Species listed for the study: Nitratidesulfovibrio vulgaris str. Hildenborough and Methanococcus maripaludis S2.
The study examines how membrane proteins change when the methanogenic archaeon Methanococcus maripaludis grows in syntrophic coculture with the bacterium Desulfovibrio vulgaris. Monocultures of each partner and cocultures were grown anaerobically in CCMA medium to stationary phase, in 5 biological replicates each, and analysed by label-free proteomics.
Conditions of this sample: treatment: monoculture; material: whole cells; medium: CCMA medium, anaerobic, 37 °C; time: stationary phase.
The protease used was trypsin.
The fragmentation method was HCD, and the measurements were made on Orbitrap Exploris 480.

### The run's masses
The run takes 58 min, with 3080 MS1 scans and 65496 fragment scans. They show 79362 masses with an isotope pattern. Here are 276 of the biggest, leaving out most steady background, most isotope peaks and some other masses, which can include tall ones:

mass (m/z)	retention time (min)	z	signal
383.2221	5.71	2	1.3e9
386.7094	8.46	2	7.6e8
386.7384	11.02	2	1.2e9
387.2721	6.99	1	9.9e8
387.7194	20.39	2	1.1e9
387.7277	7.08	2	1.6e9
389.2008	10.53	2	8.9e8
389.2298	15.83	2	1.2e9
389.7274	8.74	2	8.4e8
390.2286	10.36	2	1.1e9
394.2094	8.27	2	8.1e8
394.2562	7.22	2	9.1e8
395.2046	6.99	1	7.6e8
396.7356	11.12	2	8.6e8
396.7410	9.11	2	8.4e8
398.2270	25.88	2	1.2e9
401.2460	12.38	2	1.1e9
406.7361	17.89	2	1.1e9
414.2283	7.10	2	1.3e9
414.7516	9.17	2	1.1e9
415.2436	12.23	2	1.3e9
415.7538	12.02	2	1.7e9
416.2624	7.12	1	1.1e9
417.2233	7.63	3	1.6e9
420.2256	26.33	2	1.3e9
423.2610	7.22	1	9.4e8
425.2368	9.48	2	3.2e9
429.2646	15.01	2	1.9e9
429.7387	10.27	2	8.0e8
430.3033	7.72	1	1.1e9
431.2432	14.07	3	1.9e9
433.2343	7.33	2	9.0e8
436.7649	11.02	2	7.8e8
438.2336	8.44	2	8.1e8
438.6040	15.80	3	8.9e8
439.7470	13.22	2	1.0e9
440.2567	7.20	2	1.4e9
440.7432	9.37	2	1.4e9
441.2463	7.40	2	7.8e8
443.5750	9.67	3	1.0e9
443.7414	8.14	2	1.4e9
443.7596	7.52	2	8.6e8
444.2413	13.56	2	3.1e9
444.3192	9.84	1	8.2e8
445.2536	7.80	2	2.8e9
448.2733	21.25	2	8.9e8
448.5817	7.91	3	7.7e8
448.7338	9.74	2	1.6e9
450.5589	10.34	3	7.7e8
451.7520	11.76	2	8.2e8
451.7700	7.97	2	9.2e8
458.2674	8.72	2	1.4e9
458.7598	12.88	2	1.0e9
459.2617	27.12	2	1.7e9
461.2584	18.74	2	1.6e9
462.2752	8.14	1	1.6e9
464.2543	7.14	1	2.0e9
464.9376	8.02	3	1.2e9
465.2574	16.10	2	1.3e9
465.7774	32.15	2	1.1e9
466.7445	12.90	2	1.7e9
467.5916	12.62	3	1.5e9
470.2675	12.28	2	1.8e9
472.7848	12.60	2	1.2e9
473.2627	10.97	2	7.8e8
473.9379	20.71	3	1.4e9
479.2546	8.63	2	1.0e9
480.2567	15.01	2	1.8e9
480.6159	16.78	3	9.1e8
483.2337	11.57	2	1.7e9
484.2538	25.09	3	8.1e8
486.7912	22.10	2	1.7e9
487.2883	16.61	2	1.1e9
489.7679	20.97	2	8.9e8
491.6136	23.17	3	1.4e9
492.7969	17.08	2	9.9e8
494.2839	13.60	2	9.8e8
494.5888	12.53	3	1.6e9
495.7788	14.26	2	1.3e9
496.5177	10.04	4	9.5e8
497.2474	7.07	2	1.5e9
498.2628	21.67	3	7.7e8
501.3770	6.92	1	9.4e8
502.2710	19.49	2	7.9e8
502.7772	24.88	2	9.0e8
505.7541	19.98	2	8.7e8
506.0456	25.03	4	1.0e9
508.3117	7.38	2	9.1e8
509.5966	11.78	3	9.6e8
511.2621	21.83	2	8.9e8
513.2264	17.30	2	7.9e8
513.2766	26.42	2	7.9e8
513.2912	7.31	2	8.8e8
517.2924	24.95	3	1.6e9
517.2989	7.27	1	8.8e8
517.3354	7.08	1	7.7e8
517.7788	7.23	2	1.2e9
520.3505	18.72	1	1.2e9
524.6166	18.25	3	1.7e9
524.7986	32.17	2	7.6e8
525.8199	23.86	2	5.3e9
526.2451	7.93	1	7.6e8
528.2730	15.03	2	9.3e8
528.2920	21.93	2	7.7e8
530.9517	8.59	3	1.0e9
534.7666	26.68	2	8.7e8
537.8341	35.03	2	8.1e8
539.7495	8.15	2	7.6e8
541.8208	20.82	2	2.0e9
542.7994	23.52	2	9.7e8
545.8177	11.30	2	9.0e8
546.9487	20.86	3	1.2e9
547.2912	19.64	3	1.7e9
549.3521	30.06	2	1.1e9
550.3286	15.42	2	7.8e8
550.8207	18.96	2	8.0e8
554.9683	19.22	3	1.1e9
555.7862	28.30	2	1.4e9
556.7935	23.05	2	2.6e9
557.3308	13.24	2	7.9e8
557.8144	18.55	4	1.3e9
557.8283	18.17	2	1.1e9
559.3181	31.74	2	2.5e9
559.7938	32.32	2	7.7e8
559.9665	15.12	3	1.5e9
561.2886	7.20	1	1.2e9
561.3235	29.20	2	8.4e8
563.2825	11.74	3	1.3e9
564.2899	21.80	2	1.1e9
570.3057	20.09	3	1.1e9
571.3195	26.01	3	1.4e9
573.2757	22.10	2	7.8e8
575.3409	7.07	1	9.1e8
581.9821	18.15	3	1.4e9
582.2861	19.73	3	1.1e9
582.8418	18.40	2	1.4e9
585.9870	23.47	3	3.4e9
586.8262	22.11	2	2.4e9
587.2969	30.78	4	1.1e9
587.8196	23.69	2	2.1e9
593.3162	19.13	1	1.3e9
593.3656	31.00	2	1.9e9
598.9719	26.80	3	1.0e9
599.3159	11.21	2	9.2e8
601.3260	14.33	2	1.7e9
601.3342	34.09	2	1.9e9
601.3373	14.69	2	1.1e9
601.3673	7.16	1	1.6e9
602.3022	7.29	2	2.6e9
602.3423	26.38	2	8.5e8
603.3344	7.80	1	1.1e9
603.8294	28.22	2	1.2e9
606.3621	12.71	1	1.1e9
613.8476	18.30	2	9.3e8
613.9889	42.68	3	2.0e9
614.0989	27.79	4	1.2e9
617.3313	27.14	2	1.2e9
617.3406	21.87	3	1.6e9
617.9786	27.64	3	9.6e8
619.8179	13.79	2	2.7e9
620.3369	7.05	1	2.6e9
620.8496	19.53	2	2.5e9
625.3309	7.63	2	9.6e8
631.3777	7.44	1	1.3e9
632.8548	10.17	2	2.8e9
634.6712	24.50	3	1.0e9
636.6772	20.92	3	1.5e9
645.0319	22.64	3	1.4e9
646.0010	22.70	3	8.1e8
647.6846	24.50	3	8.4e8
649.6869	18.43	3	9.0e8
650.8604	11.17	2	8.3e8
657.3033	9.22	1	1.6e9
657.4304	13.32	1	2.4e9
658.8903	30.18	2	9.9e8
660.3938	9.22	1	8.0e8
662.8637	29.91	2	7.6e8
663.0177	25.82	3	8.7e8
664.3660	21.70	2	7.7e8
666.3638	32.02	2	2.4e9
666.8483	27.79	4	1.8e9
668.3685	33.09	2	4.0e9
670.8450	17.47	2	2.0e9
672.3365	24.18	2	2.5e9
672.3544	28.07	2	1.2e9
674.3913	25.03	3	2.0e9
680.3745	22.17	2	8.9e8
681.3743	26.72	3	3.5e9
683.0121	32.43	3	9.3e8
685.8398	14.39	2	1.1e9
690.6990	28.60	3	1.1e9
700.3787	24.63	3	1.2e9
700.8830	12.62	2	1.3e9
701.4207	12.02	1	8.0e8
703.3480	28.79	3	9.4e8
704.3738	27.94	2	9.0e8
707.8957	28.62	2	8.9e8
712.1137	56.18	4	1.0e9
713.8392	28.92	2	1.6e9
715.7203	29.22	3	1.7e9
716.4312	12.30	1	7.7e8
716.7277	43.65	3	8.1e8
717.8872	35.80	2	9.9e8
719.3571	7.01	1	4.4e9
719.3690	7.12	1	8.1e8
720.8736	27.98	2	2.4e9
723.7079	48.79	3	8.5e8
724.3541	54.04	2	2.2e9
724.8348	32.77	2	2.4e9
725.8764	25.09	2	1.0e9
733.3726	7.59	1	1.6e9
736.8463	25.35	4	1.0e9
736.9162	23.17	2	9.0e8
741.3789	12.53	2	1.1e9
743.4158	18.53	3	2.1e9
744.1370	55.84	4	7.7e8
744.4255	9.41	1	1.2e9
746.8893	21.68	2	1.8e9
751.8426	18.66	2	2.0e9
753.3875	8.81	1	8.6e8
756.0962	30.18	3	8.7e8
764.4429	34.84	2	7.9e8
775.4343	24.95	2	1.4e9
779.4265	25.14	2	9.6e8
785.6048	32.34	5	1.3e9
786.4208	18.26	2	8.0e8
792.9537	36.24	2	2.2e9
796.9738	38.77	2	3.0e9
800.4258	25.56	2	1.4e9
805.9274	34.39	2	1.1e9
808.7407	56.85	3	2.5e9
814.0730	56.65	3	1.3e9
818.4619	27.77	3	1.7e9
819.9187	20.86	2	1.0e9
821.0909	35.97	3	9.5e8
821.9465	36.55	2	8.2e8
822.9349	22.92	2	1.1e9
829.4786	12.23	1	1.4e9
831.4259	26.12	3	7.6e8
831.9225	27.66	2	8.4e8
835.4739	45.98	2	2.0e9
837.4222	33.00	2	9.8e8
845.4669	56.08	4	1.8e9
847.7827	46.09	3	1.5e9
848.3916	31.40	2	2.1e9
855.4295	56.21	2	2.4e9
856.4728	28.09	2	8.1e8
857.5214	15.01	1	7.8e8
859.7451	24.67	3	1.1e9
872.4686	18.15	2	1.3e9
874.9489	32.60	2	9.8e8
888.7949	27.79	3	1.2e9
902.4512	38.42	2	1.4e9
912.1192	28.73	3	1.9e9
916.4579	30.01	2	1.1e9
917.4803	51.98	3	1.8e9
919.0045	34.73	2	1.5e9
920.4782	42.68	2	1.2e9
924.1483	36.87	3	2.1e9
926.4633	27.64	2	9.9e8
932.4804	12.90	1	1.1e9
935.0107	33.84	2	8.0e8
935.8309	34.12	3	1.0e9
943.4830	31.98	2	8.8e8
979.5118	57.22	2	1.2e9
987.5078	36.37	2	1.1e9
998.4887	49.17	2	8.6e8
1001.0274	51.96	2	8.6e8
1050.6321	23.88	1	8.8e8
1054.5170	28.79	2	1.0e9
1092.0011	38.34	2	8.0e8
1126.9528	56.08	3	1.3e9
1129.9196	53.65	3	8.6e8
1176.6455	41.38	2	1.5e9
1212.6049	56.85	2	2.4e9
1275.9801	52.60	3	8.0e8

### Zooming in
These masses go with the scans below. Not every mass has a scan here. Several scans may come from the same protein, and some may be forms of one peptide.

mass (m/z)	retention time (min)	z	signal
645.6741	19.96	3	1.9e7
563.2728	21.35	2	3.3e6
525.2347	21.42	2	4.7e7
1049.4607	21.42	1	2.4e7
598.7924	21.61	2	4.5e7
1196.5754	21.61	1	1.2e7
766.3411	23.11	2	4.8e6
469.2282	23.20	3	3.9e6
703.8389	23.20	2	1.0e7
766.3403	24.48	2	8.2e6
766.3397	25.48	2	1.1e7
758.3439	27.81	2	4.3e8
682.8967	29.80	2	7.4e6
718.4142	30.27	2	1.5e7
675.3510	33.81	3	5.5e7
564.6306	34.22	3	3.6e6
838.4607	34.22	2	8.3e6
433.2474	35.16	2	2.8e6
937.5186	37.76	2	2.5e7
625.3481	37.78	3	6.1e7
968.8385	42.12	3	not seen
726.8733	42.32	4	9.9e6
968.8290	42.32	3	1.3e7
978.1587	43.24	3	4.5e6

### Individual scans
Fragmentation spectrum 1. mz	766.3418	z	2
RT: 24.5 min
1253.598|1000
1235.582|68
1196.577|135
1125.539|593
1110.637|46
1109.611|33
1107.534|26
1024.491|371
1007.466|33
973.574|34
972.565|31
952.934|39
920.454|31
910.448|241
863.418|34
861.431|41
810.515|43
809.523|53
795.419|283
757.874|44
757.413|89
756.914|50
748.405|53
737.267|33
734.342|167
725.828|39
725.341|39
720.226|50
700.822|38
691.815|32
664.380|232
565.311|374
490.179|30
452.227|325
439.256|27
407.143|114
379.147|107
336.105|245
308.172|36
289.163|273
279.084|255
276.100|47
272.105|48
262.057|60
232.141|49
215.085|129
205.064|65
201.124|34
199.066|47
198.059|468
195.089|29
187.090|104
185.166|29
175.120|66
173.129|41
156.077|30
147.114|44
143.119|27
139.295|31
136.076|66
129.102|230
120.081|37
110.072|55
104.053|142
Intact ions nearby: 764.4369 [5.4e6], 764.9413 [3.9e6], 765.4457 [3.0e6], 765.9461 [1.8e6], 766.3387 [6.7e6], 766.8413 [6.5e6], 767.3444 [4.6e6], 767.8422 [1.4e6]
Assignments:
  104.05 M immonium
  136.08 Y immonium
  175.12 y1
  205.06 internal M[Oxidation]G
  215.09 b2-CH4SO
  232.14 y2
  272.11 b3-CH4SO
  276.10 internal M[Oxidation]GA
  279.08 b2
  289.16 y3
  336.11 b3
  379.15 a4
  407.14 b4
  452.23 y4
  490.18 b5-H2O
  565.31 y5
  664.38 y6
  691.82 y13-H2O 2+
  700.82 y13 2+
  734.34 precursor-CH4SO 2+
  737.27 b7
  795.42 y7
  910.45 y8
  1007.47 y9-NH3
  1024.49 y9
  1107.53 y10-H2O
  1125.54 y10
  1196.58 y11
  1235.58 y12-H2O
  1253.60 y12
Proposed sequence: MM[Oxidation]GATNDMVLYGGR 0.95
Protein: Methenyltetrahydromethanopterin cyclohydrolase (mch, Q6LY02)

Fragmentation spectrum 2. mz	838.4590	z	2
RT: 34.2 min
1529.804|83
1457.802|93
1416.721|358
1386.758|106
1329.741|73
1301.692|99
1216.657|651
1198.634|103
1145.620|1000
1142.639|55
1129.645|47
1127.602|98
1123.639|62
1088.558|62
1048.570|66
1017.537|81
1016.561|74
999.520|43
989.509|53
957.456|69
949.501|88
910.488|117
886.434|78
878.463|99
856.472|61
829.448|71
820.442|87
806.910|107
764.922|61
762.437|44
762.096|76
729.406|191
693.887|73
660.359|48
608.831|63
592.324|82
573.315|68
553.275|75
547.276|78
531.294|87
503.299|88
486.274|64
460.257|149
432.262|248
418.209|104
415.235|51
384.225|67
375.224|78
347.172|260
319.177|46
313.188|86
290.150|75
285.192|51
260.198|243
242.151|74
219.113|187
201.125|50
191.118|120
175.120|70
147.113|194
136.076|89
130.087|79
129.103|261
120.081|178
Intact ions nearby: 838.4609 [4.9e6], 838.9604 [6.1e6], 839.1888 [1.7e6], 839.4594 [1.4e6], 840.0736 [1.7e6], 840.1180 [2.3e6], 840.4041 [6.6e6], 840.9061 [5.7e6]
Assignments: -
Proposed sequence: unidentified

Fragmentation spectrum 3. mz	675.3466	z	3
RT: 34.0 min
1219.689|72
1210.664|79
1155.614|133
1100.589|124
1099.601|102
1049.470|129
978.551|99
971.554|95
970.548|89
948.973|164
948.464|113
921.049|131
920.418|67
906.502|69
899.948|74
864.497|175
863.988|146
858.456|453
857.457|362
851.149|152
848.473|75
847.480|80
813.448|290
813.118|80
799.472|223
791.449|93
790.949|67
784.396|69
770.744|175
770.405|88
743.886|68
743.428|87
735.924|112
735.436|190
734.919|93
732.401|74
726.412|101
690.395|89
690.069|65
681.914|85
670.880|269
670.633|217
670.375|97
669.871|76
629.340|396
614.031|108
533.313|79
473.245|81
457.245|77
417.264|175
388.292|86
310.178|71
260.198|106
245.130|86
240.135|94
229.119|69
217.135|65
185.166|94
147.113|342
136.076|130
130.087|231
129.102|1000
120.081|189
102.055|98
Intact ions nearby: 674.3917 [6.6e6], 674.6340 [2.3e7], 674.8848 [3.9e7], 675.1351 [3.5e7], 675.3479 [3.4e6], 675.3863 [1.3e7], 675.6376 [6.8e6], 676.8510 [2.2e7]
Assignments:
  102.06 E immonium
  120.08 F immonium
  129.10 y1-H2O
  130.09 y1-NH3
  136.08 Y immonium
  147.11 y1
  310.18 y2
  457.25 y3
  784.40 b13 2+
  847.48 b7
  899.95 y14 2+
  920.42 y7
  948.46 y15 2+
  948.97 y15 2+ isotope
  1049.47 y8
Proposed sequence: KPFLDVFKEANYDFYK 0.99
Protein: Methenyltetrahydromethanopterin cyclohydrolase (mch, Q6LY02)

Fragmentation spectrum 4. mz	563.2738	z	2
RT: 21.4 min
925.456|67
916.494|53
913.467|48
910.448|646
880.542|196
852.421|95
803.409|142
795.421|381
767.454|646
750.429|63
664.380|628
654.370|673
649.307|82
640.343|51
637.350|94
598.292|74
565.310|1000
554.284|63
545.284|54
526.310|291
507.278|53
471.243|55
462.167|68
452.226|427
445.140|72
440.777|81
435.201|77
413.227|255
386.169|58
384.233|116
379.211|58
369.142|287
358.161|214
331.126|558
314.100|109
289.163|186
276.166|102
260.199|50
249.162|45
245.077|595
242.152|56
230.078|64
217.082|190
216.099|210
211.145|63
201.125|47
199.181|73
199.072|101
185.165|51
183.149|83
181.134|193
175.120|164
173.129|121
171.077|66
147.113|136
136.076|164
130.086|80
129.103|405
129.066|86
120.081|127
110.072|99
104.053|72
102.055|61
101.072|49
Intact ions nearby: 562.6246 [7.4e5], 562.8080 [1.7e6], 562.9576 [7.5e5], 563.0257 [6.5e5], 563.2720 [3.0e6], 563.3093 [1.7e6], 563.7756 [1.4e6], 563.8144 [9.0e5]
Compared with scan 1, this peptide measures about 406.14 Da lighter. Shared peaks include that scan's y1, y3, y4, y5, y6, y7 and y8. Moved by the same mass: that scan's b7 to 331.13 (b3 here).
Assignments:
  104.05 M immonium
  136.08 Y immonium
  175.12 y1
  199.07 b2-NH3
  216.10 b2
  230.08 internal ND
  289.16 y3
  314.10 b3-NH3
  331.13 b3
  435.20 y4-NH3
  445.14 b4-NH3
  452.23 y4
  462.17 b4
  565.31 y5
  664.38 y6
  795.42 y7
  910.45 y8
Proposed sequence: TNDMVLYGGR 0.99
Protein: Methenyltetrahydromethanopterin cyclohydrolase (mch, Q6LY02)

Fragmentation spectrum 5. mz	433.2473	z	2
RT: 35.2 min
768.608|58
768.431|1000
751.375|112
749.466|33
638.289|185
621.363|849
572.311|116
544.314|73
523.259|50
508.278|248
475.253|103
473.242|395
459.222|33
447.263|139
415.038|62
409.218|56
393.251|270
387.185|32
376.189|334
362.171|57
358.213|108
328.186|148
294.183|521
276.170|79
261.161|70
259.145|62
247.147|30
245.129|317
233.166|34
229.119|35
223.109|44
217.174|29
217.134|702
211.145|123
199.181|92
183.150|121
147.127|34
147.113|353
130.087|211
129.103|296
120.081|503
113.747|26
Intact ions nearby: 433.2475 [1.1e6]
Assignments:
  120.08 F immonium
  129.10 y1-H2O
  130.09 y1-NH3
  147.11 y1
  217.13 a2
  229.12 internal LD
  233.17 internal FL-CO
  245.13 b2
  247.15 internal VF
  261.16 internal FL
  276.17 y2-H2O
  294.18 y2
  328.19 internal LDV
  358.21 b3
  362.17 internal DVF
  376.19 internal FLD
  393.25 y3
  473.24 b4
  475.25 internal FLDV
  508.28 y4
  544.31 a5
  572.31 b5
  621.36 y5
  768.43 y6
Proposed sequence: PFLDVFK 0.99
Protein: Methenyltetrahydromethanopterin cyclohydrolase (mch, Q6LY02)

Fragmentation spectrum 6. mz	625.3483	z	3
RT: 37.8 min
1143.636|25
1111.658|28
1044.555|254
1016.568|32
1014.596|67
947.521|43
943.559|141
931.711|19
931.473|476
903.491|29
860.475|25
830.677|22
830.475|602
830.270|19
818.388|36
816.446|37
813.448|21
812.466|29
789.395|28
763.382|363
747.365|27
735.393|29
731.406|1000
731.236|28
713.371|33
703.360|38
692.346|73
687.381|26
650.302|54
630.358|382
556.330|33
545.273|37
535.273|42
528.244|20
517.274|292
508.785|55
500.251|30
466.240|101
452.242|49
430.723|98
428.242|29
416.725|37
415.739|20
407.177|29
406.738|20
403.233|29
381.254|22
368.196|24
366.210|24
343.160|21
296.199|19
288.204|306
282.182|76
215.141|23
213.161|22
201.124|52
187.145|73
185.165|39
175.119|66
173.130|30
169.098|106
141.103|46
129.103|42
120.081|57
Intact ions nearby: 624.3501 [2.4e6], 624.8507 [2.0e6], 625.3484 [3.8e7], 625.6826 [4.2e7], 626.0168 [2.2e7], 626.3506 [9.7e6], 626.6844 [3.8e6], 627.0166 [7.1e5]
Assignments:
  120.08 F immonium
  141.10 internal AP-CO
  169.10 internal AP
  175.12 y1
  185.17 internal IV-CO
  187.15 internal TI-CO
  201.12 a2
  213.16 internal IV
  215.14 internal TI
  282.18 internal PAI
  288.20 y2
  343.16 internal IND
  366.21 y6 2+
  403.23 y3
  406.74 y7-H2O 2+
  407.18 internal GMFA
  415.74 y7 2+
  430.72 b8 2+
  466.24 b9 2+
  500.25 y4-NH3
  517.27 y4
  545.27 b5
  556.33 y10 2+
  630.36 y5
  692.35 b6
  731.41 y6
  763.38 b7
  812.47 y7-H2O
  813.45 y7-NH3
  830.48 y7
  931.47 b9
  943.56 y8
  1014.60 y9
  1016.57 a10
  1044.56 b10
  1111.66 y10
  1143.64 b11
Proposed sequence: IDKGMFAPAIVTINDLR 0.99
Protein: Methenyltetrahydromethanopterin cyclohydrolase (mch, Q6LY02)

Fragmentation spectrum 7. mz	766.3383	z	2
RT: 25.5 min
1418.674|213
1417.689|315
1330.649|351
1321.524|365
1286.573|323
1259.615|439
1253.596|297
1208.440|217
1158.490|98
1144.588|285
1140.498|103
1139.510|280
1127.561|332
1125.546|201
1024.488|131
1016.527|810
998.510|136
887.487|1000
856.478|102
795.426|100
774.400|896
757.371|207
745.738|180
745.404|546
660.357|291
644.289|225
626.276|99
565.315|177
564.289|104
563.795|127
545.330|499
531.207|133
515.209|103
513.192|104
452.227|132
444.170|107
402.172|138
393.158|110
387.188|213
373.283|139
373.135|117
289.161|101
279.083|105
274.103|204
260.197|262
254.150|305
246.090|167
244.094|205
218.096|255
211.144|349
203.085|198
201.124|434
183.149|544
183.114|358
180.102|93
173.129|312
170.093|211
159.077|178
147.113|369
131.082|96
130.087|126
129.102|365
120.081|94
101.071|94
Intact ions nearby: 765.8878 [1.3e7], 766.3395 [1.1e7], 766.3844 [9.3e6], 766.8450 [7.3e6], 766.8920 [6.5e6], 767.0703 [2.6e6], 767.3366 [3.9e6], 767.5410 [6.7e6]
Assignments:
  279.08 b2
  289.16 y3
  452.23 y4
  565.32 y5
  795.43 y7
  1024.49 y9
  1125.55 y10
  1253.60 y12
Proposed sequence: MM[Oxidation]GATNDMVLYGGR 0.45 or M[Oxidation]MGATNDMVLYGGR 0.40
Protein: Methenyltetrahydromethanopterin cyclohydrolase (mch, Q6LY02)
Apparently also in the isolation window: ISADQELNDGDIIK/2 at m/z 765.89, with y1 147.11, b2 201.12, y2 260.20, y3 373.28, b4 387.19, y5 545.33, b6 644.29, y6 660.36, b7 757.37, y7 774.40, y8 887.49, y9 1016.53, y10 1144.59, b11 1158.49, y11 1259.62, y12 1330.65, y13 1417.69

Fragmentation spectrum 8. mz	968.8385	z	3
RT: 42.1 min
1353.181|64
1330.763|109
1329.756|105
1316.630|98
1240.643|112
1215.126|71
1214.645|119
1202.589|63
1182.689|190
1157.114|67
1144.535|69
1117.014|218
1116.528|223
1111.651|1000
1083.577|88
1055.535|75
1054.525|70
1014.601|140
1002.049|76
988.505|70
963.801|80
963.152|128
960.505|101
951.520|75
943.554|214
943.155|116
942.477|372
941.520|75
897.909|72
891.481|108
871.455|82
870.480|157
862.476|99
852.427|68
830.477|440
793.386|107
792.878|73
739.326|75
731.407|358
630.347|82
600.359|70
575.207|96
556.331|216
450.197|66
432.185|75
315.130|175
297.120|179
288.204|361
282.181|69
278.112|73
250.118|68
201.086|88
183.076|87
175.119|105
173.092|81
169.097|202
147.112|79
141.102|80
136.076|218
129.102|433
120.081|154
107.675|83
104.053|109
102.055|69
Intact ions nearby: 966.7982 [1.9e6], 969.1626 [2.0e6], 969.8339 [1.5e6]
Compared with scan 6, the neutral mass is about 1030.47 Da heavier. The peaks in common include scan 6's y1, y2, y6, y7, y8, y9, y10 and y10 2+.
Assignments:
  102.06 a1
  104.05 M immonium
  120.08 F immonium
  136.08 Y immonium
  141.10 internal AP-CO
  169.10 internal AP
  173.09 a2
  175.12 y1
  183.08 b2-H2O
  201.09 b2
  250.12 internal NY-CO
  278.11 internal NY
  282.18 internal PAI
  288.20 y2
  297.12 b3-H2O
  315.13 b3
  556.33 y10 2+
  575.21 b5-H2O
  731.41 y6
  830.48 y7
  943.55 y8
  963.15 precursor-NH3 3+
  1014.60 y9
  1111.65 y10
  1144.54 b9
  1182.69 y11
  1329.76 y12
  1330.76 y12 isotope
Proposed sequence: EANYDFYKIDKGMFAPAIVTINDLR 0.90
Protein: Methenyltetrahydromethanopterin cyclohydrolase (mch, Q6LY02)

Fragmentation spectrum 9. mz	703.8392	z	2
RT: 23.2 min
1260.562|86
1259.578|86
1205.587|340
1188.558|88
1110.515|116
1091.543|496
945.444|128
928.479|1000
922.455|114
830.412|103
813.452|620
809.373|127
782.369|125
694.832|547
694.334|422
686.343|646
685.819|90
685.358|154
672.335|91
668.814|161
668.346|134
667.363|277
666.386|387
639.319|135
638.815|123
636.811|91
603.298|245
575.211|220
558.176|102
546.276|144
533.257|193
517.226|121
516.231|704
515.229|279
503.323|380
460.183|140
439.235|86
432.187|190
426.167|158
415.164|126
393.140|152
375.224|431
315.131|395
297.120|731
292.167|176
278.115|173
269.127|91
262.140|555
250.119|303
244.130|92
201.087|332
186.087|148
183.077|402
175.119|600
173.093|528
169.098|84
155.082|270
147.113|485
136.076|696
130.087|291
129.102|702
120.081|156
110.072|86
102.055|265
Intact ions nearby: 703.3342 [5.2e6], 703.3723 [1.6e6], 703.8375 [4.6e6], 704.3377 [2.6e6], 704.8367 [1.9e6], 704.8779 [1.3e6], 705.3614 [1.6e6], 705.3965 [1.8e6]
Assignments:
  102.06 a1
  120.08 F immonium
  129.10 y1-H2O
  130.09 y1-NH3
  136.08 Y immonium
  147.11 y1
  173.09 a2
  183.08 b2-H2O
  186.09 internal AN
  201.09 b2
  244.13 y2-H2O
  250.12 internal NY-CO
  262.14 y2
  278.12 internal NY
  292.17 internal YK
  297.12 b3-H2O
  315.13 b3
  375.22 y3
  393.14 internal NYD
  426.17 internal YDF
  439.24 internal FYK
  460.18 b4-H2O
  503.32 y4
  516.23 b8 2+
  546.28 y8 2+
  575.21 b5-H2O
  603.30 y9 2+
  638.82 y10 2+
  639.32 y10 2+ isotope
  666.39 y5
  694.33 precursor-H2O 2+
  694.83 precursor-H2O 2+ isotope
  813.45 y6
  928.48 y7
  1091.54 y8
  1188.56 y9-NH3
  1205.59 y9
Proposed sequence: EANYDFYKIDK with an M+1 precursor 0.99
Protein: Methenyltetrahydromethanopterin cyclohydrolase (mch, Q6LY02)

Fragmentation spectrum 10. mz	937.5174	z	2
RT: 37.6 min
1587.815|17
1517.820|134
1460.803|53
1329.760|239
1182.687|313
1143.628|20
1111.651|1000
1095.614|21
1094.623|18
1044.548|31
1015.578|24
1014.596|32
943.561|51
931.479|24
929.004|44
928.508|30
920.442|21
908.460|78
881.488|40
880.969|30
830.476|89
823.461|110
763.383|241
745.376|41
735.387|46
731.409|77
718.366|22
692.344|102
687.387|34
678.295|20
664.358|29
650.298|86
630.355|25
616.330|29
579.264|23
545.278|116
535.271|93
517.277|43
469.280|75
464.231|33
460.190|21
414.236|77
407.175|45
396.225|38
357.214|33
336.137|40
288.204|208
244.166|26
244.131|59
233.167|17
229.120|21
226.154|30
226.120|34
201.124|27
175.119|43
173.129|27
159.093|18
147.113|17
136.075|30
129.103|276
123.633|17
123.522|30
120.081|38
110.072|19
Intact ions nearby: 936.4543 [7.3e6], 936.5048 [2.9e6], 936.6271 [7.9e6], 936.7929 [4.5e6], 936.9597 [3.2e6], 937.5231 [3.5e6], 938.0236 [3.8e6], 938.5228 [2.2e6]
Same neutral mass as scan 6, at another charge and at about the same time. Shared peaks include scan 6's y2, y4, y5, y6, y7, y8, y9 and y10.
Assignments:
  120.08 F immonium
  175.12 y1
  201.12 a2
  229.12 b2
  244.13 internal DK
  288.20 y2
  336.14 internal GMF
  357.21 b3
  396.23 b4-H2O
  407.18 internal GMFA
  414.24 b4
  464.23 internal KGMF
  517.28 y4
  545.28 b5
  630.36 y5
  692.34 b6
  731.41 y6
  735.39 a7
  745.38 b7-H2O
  763.38 b7
  823.46 y15 2+
  830.48 y7
  880.97 y16 2+
  928.51 precursor-H2O 2+
  929.00 precursor-NH3 2+
  931.48 b9
  943.56 y8
  1014.60 y9
  1044.55 b10
  1094.62 y10-NH3
  1111.65 y10
  1143.63 b11
  1182.69 y11
  1329.76 y12
  1460.80 y13
  1517.82 y14
Proposed sequence: IDKGMFAPAIVTINDLR 0.99
Protein: Methenyltetrahydromethanopterin cyclohydrolase (mch, Q6LY02)

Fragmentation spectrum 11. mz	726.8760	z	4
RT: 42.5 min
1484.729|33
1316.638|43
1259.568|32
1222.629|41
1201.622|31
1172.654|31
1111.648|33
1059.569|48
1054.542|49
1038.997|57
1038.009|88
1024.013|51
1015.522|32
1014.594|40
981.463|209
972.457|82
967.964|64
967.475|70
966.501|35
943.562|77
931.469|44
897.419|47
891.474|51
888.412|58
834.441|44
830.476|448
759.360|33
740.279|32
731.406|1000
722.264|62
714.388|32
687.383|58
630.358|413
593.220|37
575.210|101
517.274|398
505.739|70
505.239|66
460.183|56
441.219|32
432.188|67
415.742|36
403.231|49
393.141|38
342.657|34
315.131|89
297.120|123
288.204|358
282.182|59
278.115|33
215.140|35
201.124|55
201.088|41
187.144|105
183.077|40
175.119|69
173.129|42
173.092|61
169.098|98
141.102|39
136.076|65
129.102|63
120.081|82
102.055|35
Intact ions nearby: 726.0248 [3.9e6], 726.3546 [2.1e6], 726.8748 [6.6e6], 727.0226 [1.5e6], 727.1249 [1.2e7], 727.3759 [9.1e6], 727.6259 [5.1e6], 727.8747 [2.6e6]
Same neutral mass as scan 8, in a different charge state and at about the same time. The peaks in common include that scan's b3, y1, y2, y6, y7, y8, y9 and y10.
Assignments:
  102.06 a1
  120.08 F immonium
  136.08 Y immonium
  141.10 internal AP-CO
  169.10 internal AP
  173.09 a2
  173.13 internal VT-CO
  175.12 y1
  183.08 b2-H2O
  187.14 internal TI-CO
  201.09 b2
  201.12 internal VT
  215.14 internal TI
  278.12 internal NY
  282.18 internal PAI
  288.20 y2
  297.12 b3-H2O
  315.13 b3
  393.14 internal NYD
  403.23 y3
  415.74 y7 2+
  460.18 b4-H2O
  517.27 y4
  575.21 b5-H2O
  593.22 b5
  630.36 y5
  731.41 y6
  830.48 y7
  888.41 b15-H2O 2+
  897.42 b15 2+
  943.56 y8
  972.46 b17-H2O 2+
  981.46 b17 2+
  1014.59 y9
  1038.01 b18 2+
  1111.65 y10
  1259.57 b10
Proposed sequence: EANYDFYKIDKGMFAPAIVTINDLR 0.99
Protein: Methenyltetrahydromethanopterin cyclohydrolase (mch, Q6LY02)

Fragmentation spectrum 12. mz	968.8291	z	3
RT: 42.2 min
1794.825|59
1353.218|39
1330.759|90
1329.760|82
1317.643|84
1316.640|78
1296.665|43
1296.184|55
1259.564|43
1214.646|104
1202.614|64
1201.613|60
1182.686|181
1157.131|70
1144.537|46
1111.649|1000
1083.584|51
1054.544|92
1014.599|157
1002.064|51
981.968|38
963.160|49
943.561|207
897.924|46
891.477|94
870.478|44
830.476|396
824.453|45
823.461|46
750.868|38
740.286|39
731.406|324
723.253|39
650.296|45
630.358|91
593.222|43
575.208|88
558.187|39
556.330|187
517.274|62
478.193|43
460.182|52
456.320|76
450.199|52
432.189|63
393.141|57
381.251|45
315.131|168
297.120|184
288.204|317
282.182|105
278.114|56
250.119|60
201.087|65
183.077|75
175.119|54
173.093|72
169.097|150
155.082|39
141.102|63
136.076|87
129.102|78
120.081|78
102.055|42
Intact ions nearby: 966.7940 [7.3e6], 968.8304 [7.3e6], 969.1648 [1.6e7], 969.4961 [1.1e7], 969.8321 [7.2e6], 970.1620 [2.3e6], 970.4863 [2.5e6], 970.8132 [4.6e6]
Same neutral mass as scan 11, at another charge and at about the same time. The peaks in common include that scan's y2, y4, y5, y6, y7, y8, y9 and y10.
Assignments:
  102.06 a1
  120.08 F immonium
  136.08 Y immonium
  141.10 internal AP-CO
  169.10 internal AP
  173.09 a2
  175.12 y1
  183.08 b2-H2O
  201.09 b2
  250.12 internal NY-CO
  278.11 internal NY
  282.18 internal PAI
  288.20 y2
  297.12 b3-H2O
  315.13 b3
  381.25 internal PAIV
  393.14 internal NYD
  432.19 internal DKGM
  450.20 a4
  460.18 b4-H2O
  478.19 b4
  517.27 y4
  556.33 y10 2+
  575.21 b5-H2O
  593.22 b5
  630.36 y5
  731.41 y6
  740.29 b6
  823.46 y15 2+
  830.48 y7
  943.56 y8
  963.16 precursor-NH3 3+
  1014.60 y9
  1111.65 y10
  1144.54 b9
  1182.69 y11
  1259.56 b10
  1329.76 y12
  1330.76 y12 isotope
Proposed sequence: EANYDFYKIDKGMFAPAIVTINDLR 0.99
Protein: Methenyltetrahydromethanopterin cyclohydrolase (mch, Q6LY02)

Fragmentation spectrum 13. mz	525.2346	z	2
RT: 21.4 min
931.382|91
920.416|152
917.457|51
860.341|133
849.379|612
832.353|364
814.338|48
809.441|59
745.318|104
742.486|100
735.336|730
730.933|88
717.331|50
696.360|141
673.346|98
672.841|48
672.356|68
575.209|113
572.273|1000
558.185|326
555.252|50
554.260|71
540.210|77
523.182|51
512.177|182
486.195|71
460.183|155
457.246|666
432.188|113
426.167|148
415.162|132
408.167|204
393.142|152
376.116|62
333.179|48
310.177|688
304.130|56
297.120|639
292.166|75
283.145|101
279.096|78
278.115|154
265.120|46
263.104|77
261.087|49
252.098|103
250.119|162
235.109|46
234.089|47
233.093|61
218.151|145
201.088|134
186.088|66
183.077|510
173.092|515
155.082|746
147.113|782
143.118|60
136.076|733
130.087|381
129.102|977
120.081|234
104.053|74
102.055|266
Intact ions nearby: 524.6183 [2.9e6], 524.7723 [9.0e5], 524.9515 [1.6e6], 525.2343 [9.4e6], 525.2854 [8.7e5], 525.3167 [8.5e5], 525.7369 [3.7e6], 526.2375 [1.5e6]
Relative to scan 3, this peptide measures about 974.56 Da lighter. Recurring here: that scan's y1, y2, y3 and y7.
Assignments:
  102.06 a1
  120.08 F immonium
  129.10 y1-H2O
  130.09 y1-NH3
  136.08 Y immonium
  147.11 y1
  173.09 a2
  183.08 b2-H2O
  186.09 internal AN
  201.09 b2
  235.11 internal DF-CO
  250.12 internal NY-CO
  263.10 internal DF
  278.12 internal NY
  279.10 internal YD
  292.17 y2-H2O
  297.12 b3-H2O
  310.18 y2
  393.14 internal NYD
  426.17 internal YDF
  457.25 y3
  460.18 b4-H2O
  540.21 internal NYDF
  554.26 y4-H2O
  572.27 y4
  575.21 b5-H2O
  717.33 y5-H2O
  735.34 y5
  832.35 y6-NH3
  849.38 y6
  920.42 y7
Proposed sequence: EANYDFYK 0.99
Protein: Methenyltetrahydromethanopterin cyclohydrolase (mch, Q6LY02)

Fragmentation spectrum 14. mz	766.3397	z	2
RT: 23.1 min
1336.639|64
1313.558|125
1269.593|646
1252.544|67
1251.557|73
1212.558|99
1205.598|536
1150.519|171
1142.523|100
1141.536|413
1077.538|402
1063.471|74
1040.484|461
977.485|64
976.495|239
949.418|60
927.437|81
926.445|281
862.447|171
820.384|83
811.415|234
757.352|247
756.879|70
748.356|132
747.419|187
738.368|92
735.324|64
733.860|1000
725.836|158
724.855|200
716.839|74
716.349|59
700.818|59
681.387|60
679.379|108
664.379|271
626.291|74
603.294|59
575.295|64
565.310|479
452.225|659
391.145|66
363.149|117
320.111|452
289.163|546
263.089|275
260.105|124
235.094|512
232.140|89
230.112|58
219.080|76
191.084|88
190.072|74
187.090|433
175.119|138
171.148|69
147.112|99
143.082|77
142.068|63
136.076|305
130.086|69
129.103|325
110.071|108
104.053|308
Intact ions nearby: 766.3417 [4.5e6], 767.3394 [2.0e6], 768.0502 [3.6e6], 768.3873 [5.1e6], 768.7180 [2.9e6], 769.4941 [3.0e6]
The same precursor as scan 1. A modification may sit on another residue here, which would move the fragments between the two sites. Recurring here: that scan's y1, y2, y3, y4, y5, y6 and y13 2+.
Assignments:
  104.05 M immonium
  136.08 Y immonium
  175.12 y1
  230.11 internal GAT
  232.14 y2
  235.09 a2
  260.11 internal MGA
  263.09 b2
  289.16 y3
  320.11 b3
  391.15 b4
  452.23 y4
  565.31 y5
  626.29 y12-H2O 2+
  664.38 y6
  700.82 y13 2+
  747.42 y7-CH4SO
  811.42 y7
  862.45 y8-CH4SO
  926.45 y8
  1040.48 y9
  1077.54 y10-CH4SO
  1141.54 y10
  1205.60 y12-CH4SO
  1212.56 y11
  1269.59 y12
  1336.64 y13-CH4SO
Proposed sequence: MMGATNDM[Oxidation]VLYGGR 0.99
Protein: Methenyltetrahydromethanopterin cyclohydrolase (mch, Q6LY02)

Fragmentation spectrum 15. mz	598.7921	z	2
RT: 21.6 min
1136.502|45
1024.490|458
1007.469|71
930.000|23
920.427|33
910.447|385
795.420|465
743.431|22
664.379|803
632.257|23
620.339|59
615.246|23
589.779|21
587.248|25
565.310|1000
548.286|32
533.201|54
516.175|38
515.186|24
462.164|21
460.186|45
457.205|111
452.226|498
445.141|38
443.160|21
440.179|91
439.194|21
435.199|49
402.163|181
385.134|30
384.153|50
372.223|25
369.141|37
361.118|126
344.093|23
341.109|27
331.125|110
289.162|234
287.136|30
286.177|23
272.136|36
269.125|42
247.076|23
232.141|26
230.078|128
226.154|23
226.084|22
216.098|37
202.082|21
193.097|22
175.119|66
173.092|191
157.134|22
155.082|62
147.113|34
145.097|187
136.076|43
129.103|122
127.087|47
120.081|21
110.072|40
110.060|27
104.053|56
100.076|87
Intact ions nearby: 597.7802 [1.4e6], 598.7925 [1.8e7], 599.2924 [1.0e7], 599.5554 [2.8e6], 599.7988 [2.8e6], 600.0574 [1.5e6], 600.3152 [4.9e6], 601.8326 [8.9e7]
Relative to scan 4, this peptide measures about 71.04 Da heavier. Recurring here: scan 4's y1, y3, y4, y5, y6, y7 and y8. Shifted by that mass: that scan's b2 to 287.14 (b3 here), b3 to 402.16 (b4 here), b4 to 533.20 (b5 here).
Assignments:
  104.05 M immonium
  136.08 Y immonium
  145.10 a2
  155.08 b2-H2O
  173.09 b2
  175.12 y1
  202.08 internal ND-CO
  216.10 internal TN
  230.08 internal ND
  232.14 y2
  247.08 internal DM
  269.13 b3-H2O
  272.14 y3-NH3
  287.14 b3
  289.16 y3
  331.13 internal TND
  361.12 internal NDM
  384.15 b4-H2O
  385.13 b4-NH3
  402.16 b4
  435.20 y4-NH3
  452.23 y4
  460.19 internal NDMV
  462.16 internal TNDM
  516.18 b5-NH3
  533.20 b5
  548.29 y5-NH3
  565.31 y5
  615.25 b6-NH3
  664.38 y6
  795.42 y7
  910.45 y8
  1007.47 y9-NH3
  1024.49 y9
Proposed sequence: ATNDMVLYGGR 0.99
Protein: Methenyltetrahydromethanopterin cyclohydrolase (mch, Q6LY02)

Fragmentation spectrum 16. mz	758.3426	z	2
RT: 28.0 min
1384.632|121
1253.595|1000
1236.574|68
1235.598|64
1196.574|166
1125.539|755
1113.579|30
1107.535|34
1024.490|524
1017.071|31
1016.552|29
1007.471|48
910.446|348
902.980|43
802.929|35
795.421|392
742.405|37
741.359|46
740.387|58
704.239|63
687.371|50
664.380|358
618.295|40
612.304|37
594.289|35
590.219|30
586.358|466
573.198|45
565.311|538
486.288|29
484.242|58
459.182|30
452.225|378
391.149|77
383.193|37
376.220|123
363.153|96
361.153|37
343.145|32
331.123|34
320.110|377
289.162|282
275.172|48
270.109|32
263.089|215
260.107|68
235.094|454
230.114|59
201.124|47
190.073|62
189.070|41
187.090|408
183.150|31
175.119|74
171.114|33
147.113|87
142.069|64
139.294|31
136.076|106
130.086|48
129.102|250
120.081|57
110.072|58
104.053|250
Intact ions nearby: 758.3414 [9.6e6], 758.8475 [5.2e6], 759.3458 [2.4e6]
Against scan 14, the neutral mass is about 15.99 Da lighter. Shared peaks include that scan's b2, b3, b4, y1, y3, y4, y5 and y6. Moved by the same mass: that scan's y7 to 795.42, y8 to 910.45, y9 to 1024.49, y10 to 1125.54, y11 to 1196.57.
Assignments:
  104.05 M immonium
  136.08 Y immonium
  175.12 y1
  189.07 internal MG
  230.11 internal GAT
  235.09 a2
  260.11 internal MGA
  263.09 b2
  289.16 y3
  320.11 b3
  331.12 internal TND
  361.15 internal MGAT
  363.15 a4
  391.15 b4
  452.23 y4
  565.31 y5
  618.30 y12-H2O 2+
  664.38 y6
  704.24 b7-NH3
  795.42 y7
  910.45 y8
  1007.47 y9-NH3
  1024.49 y9
  1107.54 y10-H2O
  1125.54 y10
  1196.57 y11
  1236.57 y12-NH3
  1253.60 y12
  1384.63 y13
Proposed sequence: MMGATNDMVLYGGR 0.99
Protein: Methenyltetrahydromethanopterin cyclohydrolase (mch, Q6LY02)

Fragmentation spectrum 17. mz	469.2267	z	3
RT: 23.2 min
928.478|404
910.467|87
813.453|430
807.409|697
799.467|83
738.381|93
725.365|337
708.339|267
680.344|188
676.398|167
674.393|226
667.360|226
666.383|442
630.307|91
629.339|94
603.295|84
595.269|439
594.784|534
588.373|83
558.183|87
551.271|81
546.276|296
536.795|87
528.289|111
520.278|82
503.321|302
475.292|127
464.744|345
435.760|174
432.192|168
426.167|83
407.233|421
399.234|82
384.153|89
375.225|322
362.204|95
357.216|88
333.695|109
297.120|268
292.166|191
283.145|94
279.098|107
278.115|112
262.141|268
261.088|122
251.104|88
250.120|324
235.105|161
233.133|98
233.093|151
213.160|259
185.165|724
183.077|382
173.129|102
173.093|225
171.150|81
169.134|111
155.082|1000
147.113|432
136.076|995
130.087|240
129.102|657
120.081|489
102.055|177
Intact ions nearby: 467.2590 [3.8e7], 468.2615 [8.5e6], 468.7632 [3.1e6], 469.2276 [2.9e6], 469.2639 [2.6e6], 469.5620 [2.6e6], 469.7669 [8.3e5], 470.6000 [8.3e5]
Relative to scan 13, the neutral mass is about 356.20 Da heavier. Shared peaks include scan 13's y1. Moved by the same mass: that scan's y2 to 666.38 (y5 here), y3 to 813.45 (y6 here), y4 to 928.48 (y7 here).
Assignments:
  102.06 a1
  120.08 F immonium
  129.10 y1-H2O
  130.09 y1-NH3
  136.08 Y immonium
  147.11 y1
  173.09 a2
  183.08 b2-H2O
  250.12 internal NY-CO
  251.10 internal YD-CO
  262.14 y2
  278.12 internal NY
  279.10 internal YD
  292.17 internal YK
  297.12 b3-H2O
  333.70 y5 2+
  357.22 y3-H2O
  375.23 y3
  407.23 y6 2+
  426.17 internal YDF
  464.74 y7 2+
  503.32 y4
  520.28 internal YKID
  546.28 y8 2+
  594.78 y9-NH3 2+
  603.30 y9 2+
  630.31 y10-NH3 2+
  666.38 y5
  813.45 y6
  910.47 y7-H2O
  928.48 y7
Proposed sequence: EANYDFYKIDK 0.99
Protein: Methenyltetrahydromethanopterin cyclohydrolase (mch, Q6LY02)

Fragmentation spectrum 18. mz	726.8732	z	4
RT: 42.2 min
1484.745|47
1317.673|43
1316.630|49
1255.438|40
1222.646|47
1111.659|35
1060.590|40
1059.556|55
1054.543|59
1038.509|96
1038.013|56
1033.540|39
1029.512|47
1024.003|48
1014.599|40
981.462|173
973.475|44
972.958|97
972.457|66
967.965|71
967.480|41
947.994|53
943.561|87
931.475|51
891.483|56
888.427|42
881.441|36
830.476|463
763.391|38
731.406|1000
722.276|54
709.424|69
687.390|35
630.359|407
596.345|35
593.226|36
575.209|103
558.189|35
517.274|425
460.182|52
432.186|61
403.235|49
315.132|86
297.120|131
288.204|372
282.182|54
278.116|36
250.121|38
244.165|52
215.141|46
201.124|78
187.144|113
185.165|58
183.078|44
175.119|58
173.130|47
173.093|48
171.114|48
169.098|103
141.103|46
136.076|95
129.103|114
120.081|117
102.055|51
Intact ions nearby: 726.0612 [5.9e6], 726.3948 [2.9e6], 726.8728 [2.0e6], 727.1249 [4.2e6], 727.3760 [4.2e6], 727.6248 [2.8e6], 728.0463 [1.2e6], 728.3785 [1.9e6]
The same neutral mass as scan 12, at another charge and at about the same time. Shared peaks include that scan's y2, y4, y5, y6, y7, y8, y9 and y10.
Assignments:
  102.06 a1
  120.08 F immonium
  136.08 Y immonium
  141.10 internal AP-CO
  169.10 internal AP
  173.09 a2
  173.13 internal VT-CO
  175.12 y1
  183.08 b2-H2O
  187.14 internal TI-CO
  201.12 internal VT
  215.14 internal TI
  250.12 internal NY-CO
  278.12 internal NY
  282.18 internal PAI
  288.20 y2
  297.12 b3-H2O
  315.13 b3
  403.24 y3
  460.18 b4-H2O
  517.27 y4
  575.21 b5-H2O
  593.23 b5
  630.36 y5
  722.28 b6-H2O
  731.41 y6
  830.48 y7
  943.56 y8
  972.46 b17-H2O 2+
  972.96 b17-NH3 2+
  981.46 b17 2+
  1014.60 y9
  1038.01 b18 2+
  1038.51 b18 2+ isotope
  1111.66 y10
Proposed sequence: EANYDFYKIDKGMFAPAIVTINDLR 0.99
Protein: Methenyltetrahydromethanopterin cyclohydrolase (mch, Q6LY02)

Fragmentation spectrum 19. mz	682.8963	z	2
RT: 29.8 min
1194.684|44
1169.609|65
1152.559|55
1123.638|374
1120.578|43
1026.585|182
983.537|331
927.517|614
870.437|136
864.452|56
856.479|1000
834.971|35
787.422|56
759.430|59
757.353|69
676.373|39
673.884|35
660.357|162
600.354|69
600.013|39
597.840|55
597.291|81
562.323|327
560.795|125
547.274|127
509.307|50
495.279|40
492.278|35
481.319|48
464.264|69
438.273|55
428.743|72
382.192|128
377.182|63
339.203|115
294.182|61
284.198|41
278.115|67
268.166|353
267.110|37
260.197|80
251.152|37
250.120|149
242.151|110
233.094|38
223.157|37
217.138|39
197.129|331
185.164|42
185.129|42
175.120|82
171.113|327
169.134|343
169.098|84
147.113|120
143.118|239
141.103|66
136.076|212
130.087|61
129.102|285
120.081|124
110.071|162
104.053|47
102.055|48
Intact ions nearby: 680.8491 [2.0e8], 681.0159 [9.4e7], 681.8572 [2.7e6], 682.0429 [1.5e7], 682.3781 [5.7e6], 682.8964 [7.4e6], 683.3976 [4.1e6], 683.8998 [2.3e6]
Assignments:
  129.10 y1-H2O
  130.09 y1-NH3
  141.10 internal AP-CO
  143.12 a2
  147.11 y1
  169.10 internal AP
  169.13 internal PV-CO
  171.11 b2
  185.13 internal IA
  197.13 internal PV
  242.15 b3
  260.20 y2
  268.17 internal APV
  339.20 b4
  428.74 y8 2+
  438.27 b5
  464.26 y9 2+
  509.31 b6
  547.27 y5
  562.32 y11 2+
  597.29 internal PVIGDD
  597.84 y12 2+
  660.36 y6
  673.88 precursor-H2O 2+
  759.43 y7
  856.48 y8
  927.52 y9
  1026.59 y10
  1123.64 y11
  1194.68 y12
Proposed sequence: GIAPVAPVIGDDLK 0.99
Protein: Methenyltetrahydromethanopterin cyclohydrolase (mch, Q6LY02)

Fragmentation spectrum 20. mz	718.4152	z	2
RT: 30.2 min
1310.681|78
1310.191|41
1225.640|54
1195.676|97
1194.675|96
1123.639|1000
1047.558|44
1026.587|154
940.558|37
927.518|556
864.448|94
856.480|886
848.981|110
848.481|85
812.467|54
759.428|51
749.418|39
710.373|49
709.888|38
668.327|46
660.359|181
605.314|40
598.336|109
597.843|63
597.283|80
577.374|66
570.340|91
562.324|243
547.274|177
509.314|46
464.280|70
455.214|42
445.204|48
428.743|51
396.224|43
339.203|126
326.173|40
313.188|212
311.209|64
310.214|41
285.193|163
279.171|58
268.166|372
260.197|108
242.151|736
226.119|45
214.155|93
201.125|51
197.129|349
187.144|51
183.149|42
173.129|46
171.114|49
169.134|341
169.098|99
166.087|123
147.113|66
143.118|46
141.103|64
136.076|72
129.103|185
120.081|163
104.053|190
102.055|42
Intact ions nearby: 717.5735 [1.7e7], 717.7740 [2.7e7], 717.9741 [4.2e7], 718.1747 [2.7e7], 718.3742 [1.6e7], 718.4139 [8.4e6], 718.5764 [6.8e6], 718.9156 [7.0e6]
Compared with scan 19, the neutral mass is about 71.04 Da heavier. Shared peaks include scan 19's y8, y8 2+, y9, y10, y11, y11 2+, y12 and y12 2+. Moved by the same mass: that scan's b2 to 242.15 (b3 here), b3 to 313.19 (b4 here), b5 to 509.31 (b6 here).
Assignments:
  129.10 y1-H2O
  141.10 internal AP-CO
  143.12 internal GI-CO
  147.11 y1
  169.10 internal AP
  169.13 internal PV-CO
  171.11 internal GI
  197.13 internal PV
  214.16 a3
  242.15 b3
  260.20 y2
  268.17 internal APV
  285.19 a4
  310.21 internal PVI
  313.19 b4
  339.20 internal GIAP
  428.74 y8 2+
  509.31 b6
  547.27 y5
  562.32 y11 2+
  577.37 internal PVAPVI
  597.84 y12 2+
  660.36 y6
  759.43 y7
  856.48 y8
  927.52 y9
  1026.59 y10
  1123.64 y11
  1194.68 y12
  1195.68 y12 isotope
Proposed sequence: AGIAPVAPVIGDDLK 0.99
Protein: Methenyltetrahydromethanopterin cyclohydrolase (mch, Q6LY02)

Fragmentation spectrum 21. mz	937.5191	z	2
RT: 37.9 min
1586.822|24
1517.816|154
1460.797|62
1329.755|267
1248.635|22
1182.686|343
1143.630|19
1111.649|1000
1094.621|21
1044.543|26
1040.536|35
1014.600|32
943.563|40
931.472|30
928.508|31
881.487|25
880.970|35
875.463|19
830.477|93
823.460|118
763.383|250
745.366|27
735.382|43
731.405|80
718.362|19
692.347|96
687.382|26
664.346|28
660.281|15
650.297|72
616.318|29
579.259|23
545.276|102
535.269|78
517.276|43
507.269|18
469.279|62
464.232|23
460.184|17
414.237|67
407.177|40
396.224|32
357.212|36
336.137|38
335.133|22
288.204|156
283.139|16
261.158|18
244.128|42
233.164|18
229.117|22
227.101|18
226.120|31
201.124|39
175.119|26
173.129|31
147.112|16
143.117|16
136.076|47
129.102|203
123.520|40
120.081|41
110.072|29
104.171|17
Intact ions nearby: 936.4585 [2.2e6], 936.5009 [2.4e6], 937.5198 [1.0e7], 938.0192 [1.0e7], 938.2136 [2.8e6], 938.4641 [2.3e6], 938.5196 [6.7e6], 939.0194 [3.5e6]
Same neutral mass as scan 6, in a different charge state and at about the same time. The peaks in common include scan 6's y1, y2, y4, y6, y7, y8, y9 and y10.
Assignments:
  120.08 F immonium
  175.12 y1
  201.12 a2
  229.12 b2
  244.13 internal DK
  288.20 y2
  336.14 internal GMF
  357.21 b3
  396.22 b4-H2O
  407.18 internal GMFA
  414.24 b4
  464.23 internal KGMF
  517.28 y4
  545.28 b5
  664.35 a6
  692.35 b6
  731.41 y6
  745.37 b7-H2O
  763.38 b7
  823.46 y15 2+
  830.48 y7
  880.97 y16 2+
  928.51 precursor-H2O 2+
  931.47 b9
  943.56 y8
  1014.60 y9
  1044.54 b10
  1094.62 y10-NH3
  1111.65 y10
  1143.63 b11
  1182.69 y11
  1329.76 y12
  1460.80 y13
  1517.82 y14
  1586.82 b15
Proposed sequence: IDKGMFAPAIVTINDLR 0.99
Protein: Methenyltetrahydromethanopterin cyclohydrolase (mch, Q6LY02)

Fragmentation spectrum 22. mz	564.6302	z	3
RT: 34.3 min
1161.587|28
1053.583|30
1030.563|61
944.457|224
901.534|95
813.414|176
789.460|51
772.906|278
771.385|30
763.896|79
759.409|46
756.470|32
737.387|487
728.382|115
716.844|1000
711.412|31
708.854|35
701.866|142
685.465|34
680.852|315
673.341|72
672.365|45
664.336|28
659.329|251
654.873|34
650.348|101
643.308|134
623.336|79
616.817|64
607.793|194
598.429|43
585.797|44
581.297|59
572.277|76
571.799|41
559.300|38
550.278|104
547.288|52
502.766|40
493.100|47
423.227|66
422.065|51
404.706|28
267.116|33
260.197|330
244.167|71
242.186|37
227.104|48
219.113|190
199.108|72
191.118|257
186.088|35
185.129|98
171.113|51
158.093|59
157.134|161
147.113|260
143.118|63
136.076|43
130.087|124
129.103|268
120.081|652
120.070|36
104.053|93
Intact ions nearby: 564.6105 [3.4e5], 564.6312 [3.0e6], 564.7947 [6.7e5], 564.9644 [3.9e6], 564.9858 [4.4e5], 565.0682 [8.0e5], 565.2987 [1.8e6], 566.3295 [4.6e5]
Assignments:
  120.08 F immonium
  129.10 y1-H2O
  130.09 y1-NH3
  147.11 y1
  191.12 a2
  219.11 b2
  242.19 y2-H2O
  260.20 y2
  581.30 y11 2+
  616.82 y12 2+
  701.87 y14 2+
  728.38 y15-H2O 2+
  737.39 y15 2+
  763.90 y16-H2O 2+
  772.91 y16 2+
  1161.59 y11
Proposed sequence: FAAGIAPVAPVIGDDLK and a calcium ion in place of two protons (+37.947 Da), position not fixed by the fragments 0.40
Protein: Methenyltetrahydromethanopterin cyclohydrolase (mch, Q6LY02), if the peptide is right

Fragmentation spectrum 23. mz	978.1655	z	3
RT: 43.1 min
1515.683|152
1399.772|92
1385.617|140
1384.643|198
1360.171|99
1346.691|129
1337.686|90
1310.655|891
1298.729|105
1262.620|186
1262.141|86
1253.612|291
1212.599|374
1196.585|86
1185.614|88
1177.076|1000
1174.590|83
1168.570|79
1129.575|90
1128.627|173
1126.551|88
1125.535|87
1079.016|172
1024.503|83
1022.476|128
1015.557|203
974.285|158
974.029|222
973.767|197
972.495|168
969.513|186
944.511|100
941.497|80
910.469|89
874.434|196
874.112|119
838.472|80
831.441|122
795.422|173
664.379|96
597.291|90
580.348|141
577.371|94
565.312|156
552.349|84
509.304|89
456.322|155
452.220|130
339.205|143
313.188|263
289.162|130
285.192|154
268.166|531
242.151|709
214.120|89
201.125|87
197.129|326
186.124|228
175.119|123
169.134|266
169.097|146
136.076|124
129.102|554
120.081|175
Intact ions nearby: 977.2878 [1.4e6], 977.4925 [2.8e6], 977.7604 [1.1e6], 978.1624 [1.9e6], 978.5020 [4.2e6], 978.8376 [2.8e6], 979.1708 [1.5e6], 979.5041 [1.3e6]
Compared with scan 16, this peptide measures about 1416.80 Da heavier. Recurring here: that scan's y5, y6, y7, y9, y10, y11, y12 and y13.
Assignments:
  136.08 Y immonium
  169.10 internal AP
  169.13 internal PV-CO
  175.12 y1
  197.13 internal PV
  242.15 b3
  268.17 internal APV
  285.19 a4
  289.16 y3
  313.19 b4
  339.21 internal GIAP
  452.22 y4
  509.30 b6
  565.31 y5
  577.37 internal PVAPVI
  580.35 b7
  597.29 internal PVIGDD
  664.38 y6
  795.42 y7
  831.44 b17-H2O 2+
  972.50 precursor-NH3 3+
  1022.48 y19 2+
  1024.50 y9
  1079.02 y20 2+
  1125.54 y10
  1126.55 b23-NH3 2+
  1168.57 y22-NH3 2+
  1177.08 y22 2+
  1196.59 y11
  1212.60 y23 2+
  1253.61 y12
  1262.14 y24 2+
  1310.66 y25 2+
  1384.64 y13
  1515.68 y14
Proposed sequence: AGIAPVAPVIGDDLKMMGATNDMVLYGGR 0.99
Protein: Methenyltetrahydromethanopterin cyclohydrolase (mch, Q6LY02)

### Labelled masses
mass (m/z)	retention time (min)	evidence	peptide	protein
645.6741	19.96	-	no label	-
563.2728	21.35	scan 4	TNDMVLYGGR	mch
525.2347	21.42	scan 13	EANYDFYK	mch
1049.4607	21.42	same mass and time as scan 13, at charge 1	EANYDFYK	mch
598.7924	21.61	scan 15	ATNDMVLYGGR	mch
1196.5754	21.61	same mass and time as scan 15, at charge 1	ATNDMVLYGGR	mch
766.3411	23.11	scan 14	MMGATNDM[Oxidation]VLYGGR	mch
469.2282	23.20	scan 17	EANYDFYKIDK	mch
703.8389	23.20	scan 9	EANYDFYKIDK with an M+1 precursor	mch
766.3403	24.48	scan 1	MM[Oxidation]GATNDMVLYGGR	mch
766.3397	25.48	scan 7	MM[Oxidation]GATNDMVLYGGR (site uncertain)	mch
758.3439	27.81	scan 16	MMGATNDMVLYGGR	mch
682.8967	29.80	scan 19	GIAPVAPVIGDDLK	mch
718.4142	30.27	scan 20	AGIAPVAPVIGDDLK	mch
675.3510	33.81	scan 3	KPFLDVFKEANYDFYK	mch
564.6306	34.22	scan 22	FAAGIAPVAPVIGDDLK plus a calcium ion in place of two protons (+37.947 Da), site not determined (only a guess)	mch, if the peptide is right
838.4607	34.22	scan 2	no label	-
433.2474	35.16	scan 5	PFLDVFK	mch
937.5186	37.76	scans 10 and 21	IDKGMFAPAIVTINDLR	mch
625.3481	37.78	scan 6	IDKGMFAPAIVTINDLR	mch
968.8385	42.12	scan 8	EANYDFYKIDKGMFAPAIVTINDLR	mch
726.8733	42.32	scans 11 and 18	EANYDFYKIDKGMFAPAIVTINDLR	mch
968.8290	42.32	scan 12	EANYDFYKIDKGMFAPAIVTINDLR	mch
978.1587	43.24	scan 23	AGIAPVAPVIGDDLKMMGATNDMVLYGGR	mch

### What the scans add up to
- Scans 1, 3, 4, 5, 6, 7, 8, 9, 10, 11, 12, 13, 14, 15, 16, 17, 18, 19, 20, 21 and 23: 12 peptides of Methenyltetrahydromethanopterin cyclohydrolase (mch, Q6LY02). These scans cover residues 209-237 and 267-299 of its 323 residues. Scan 22 may belong here too.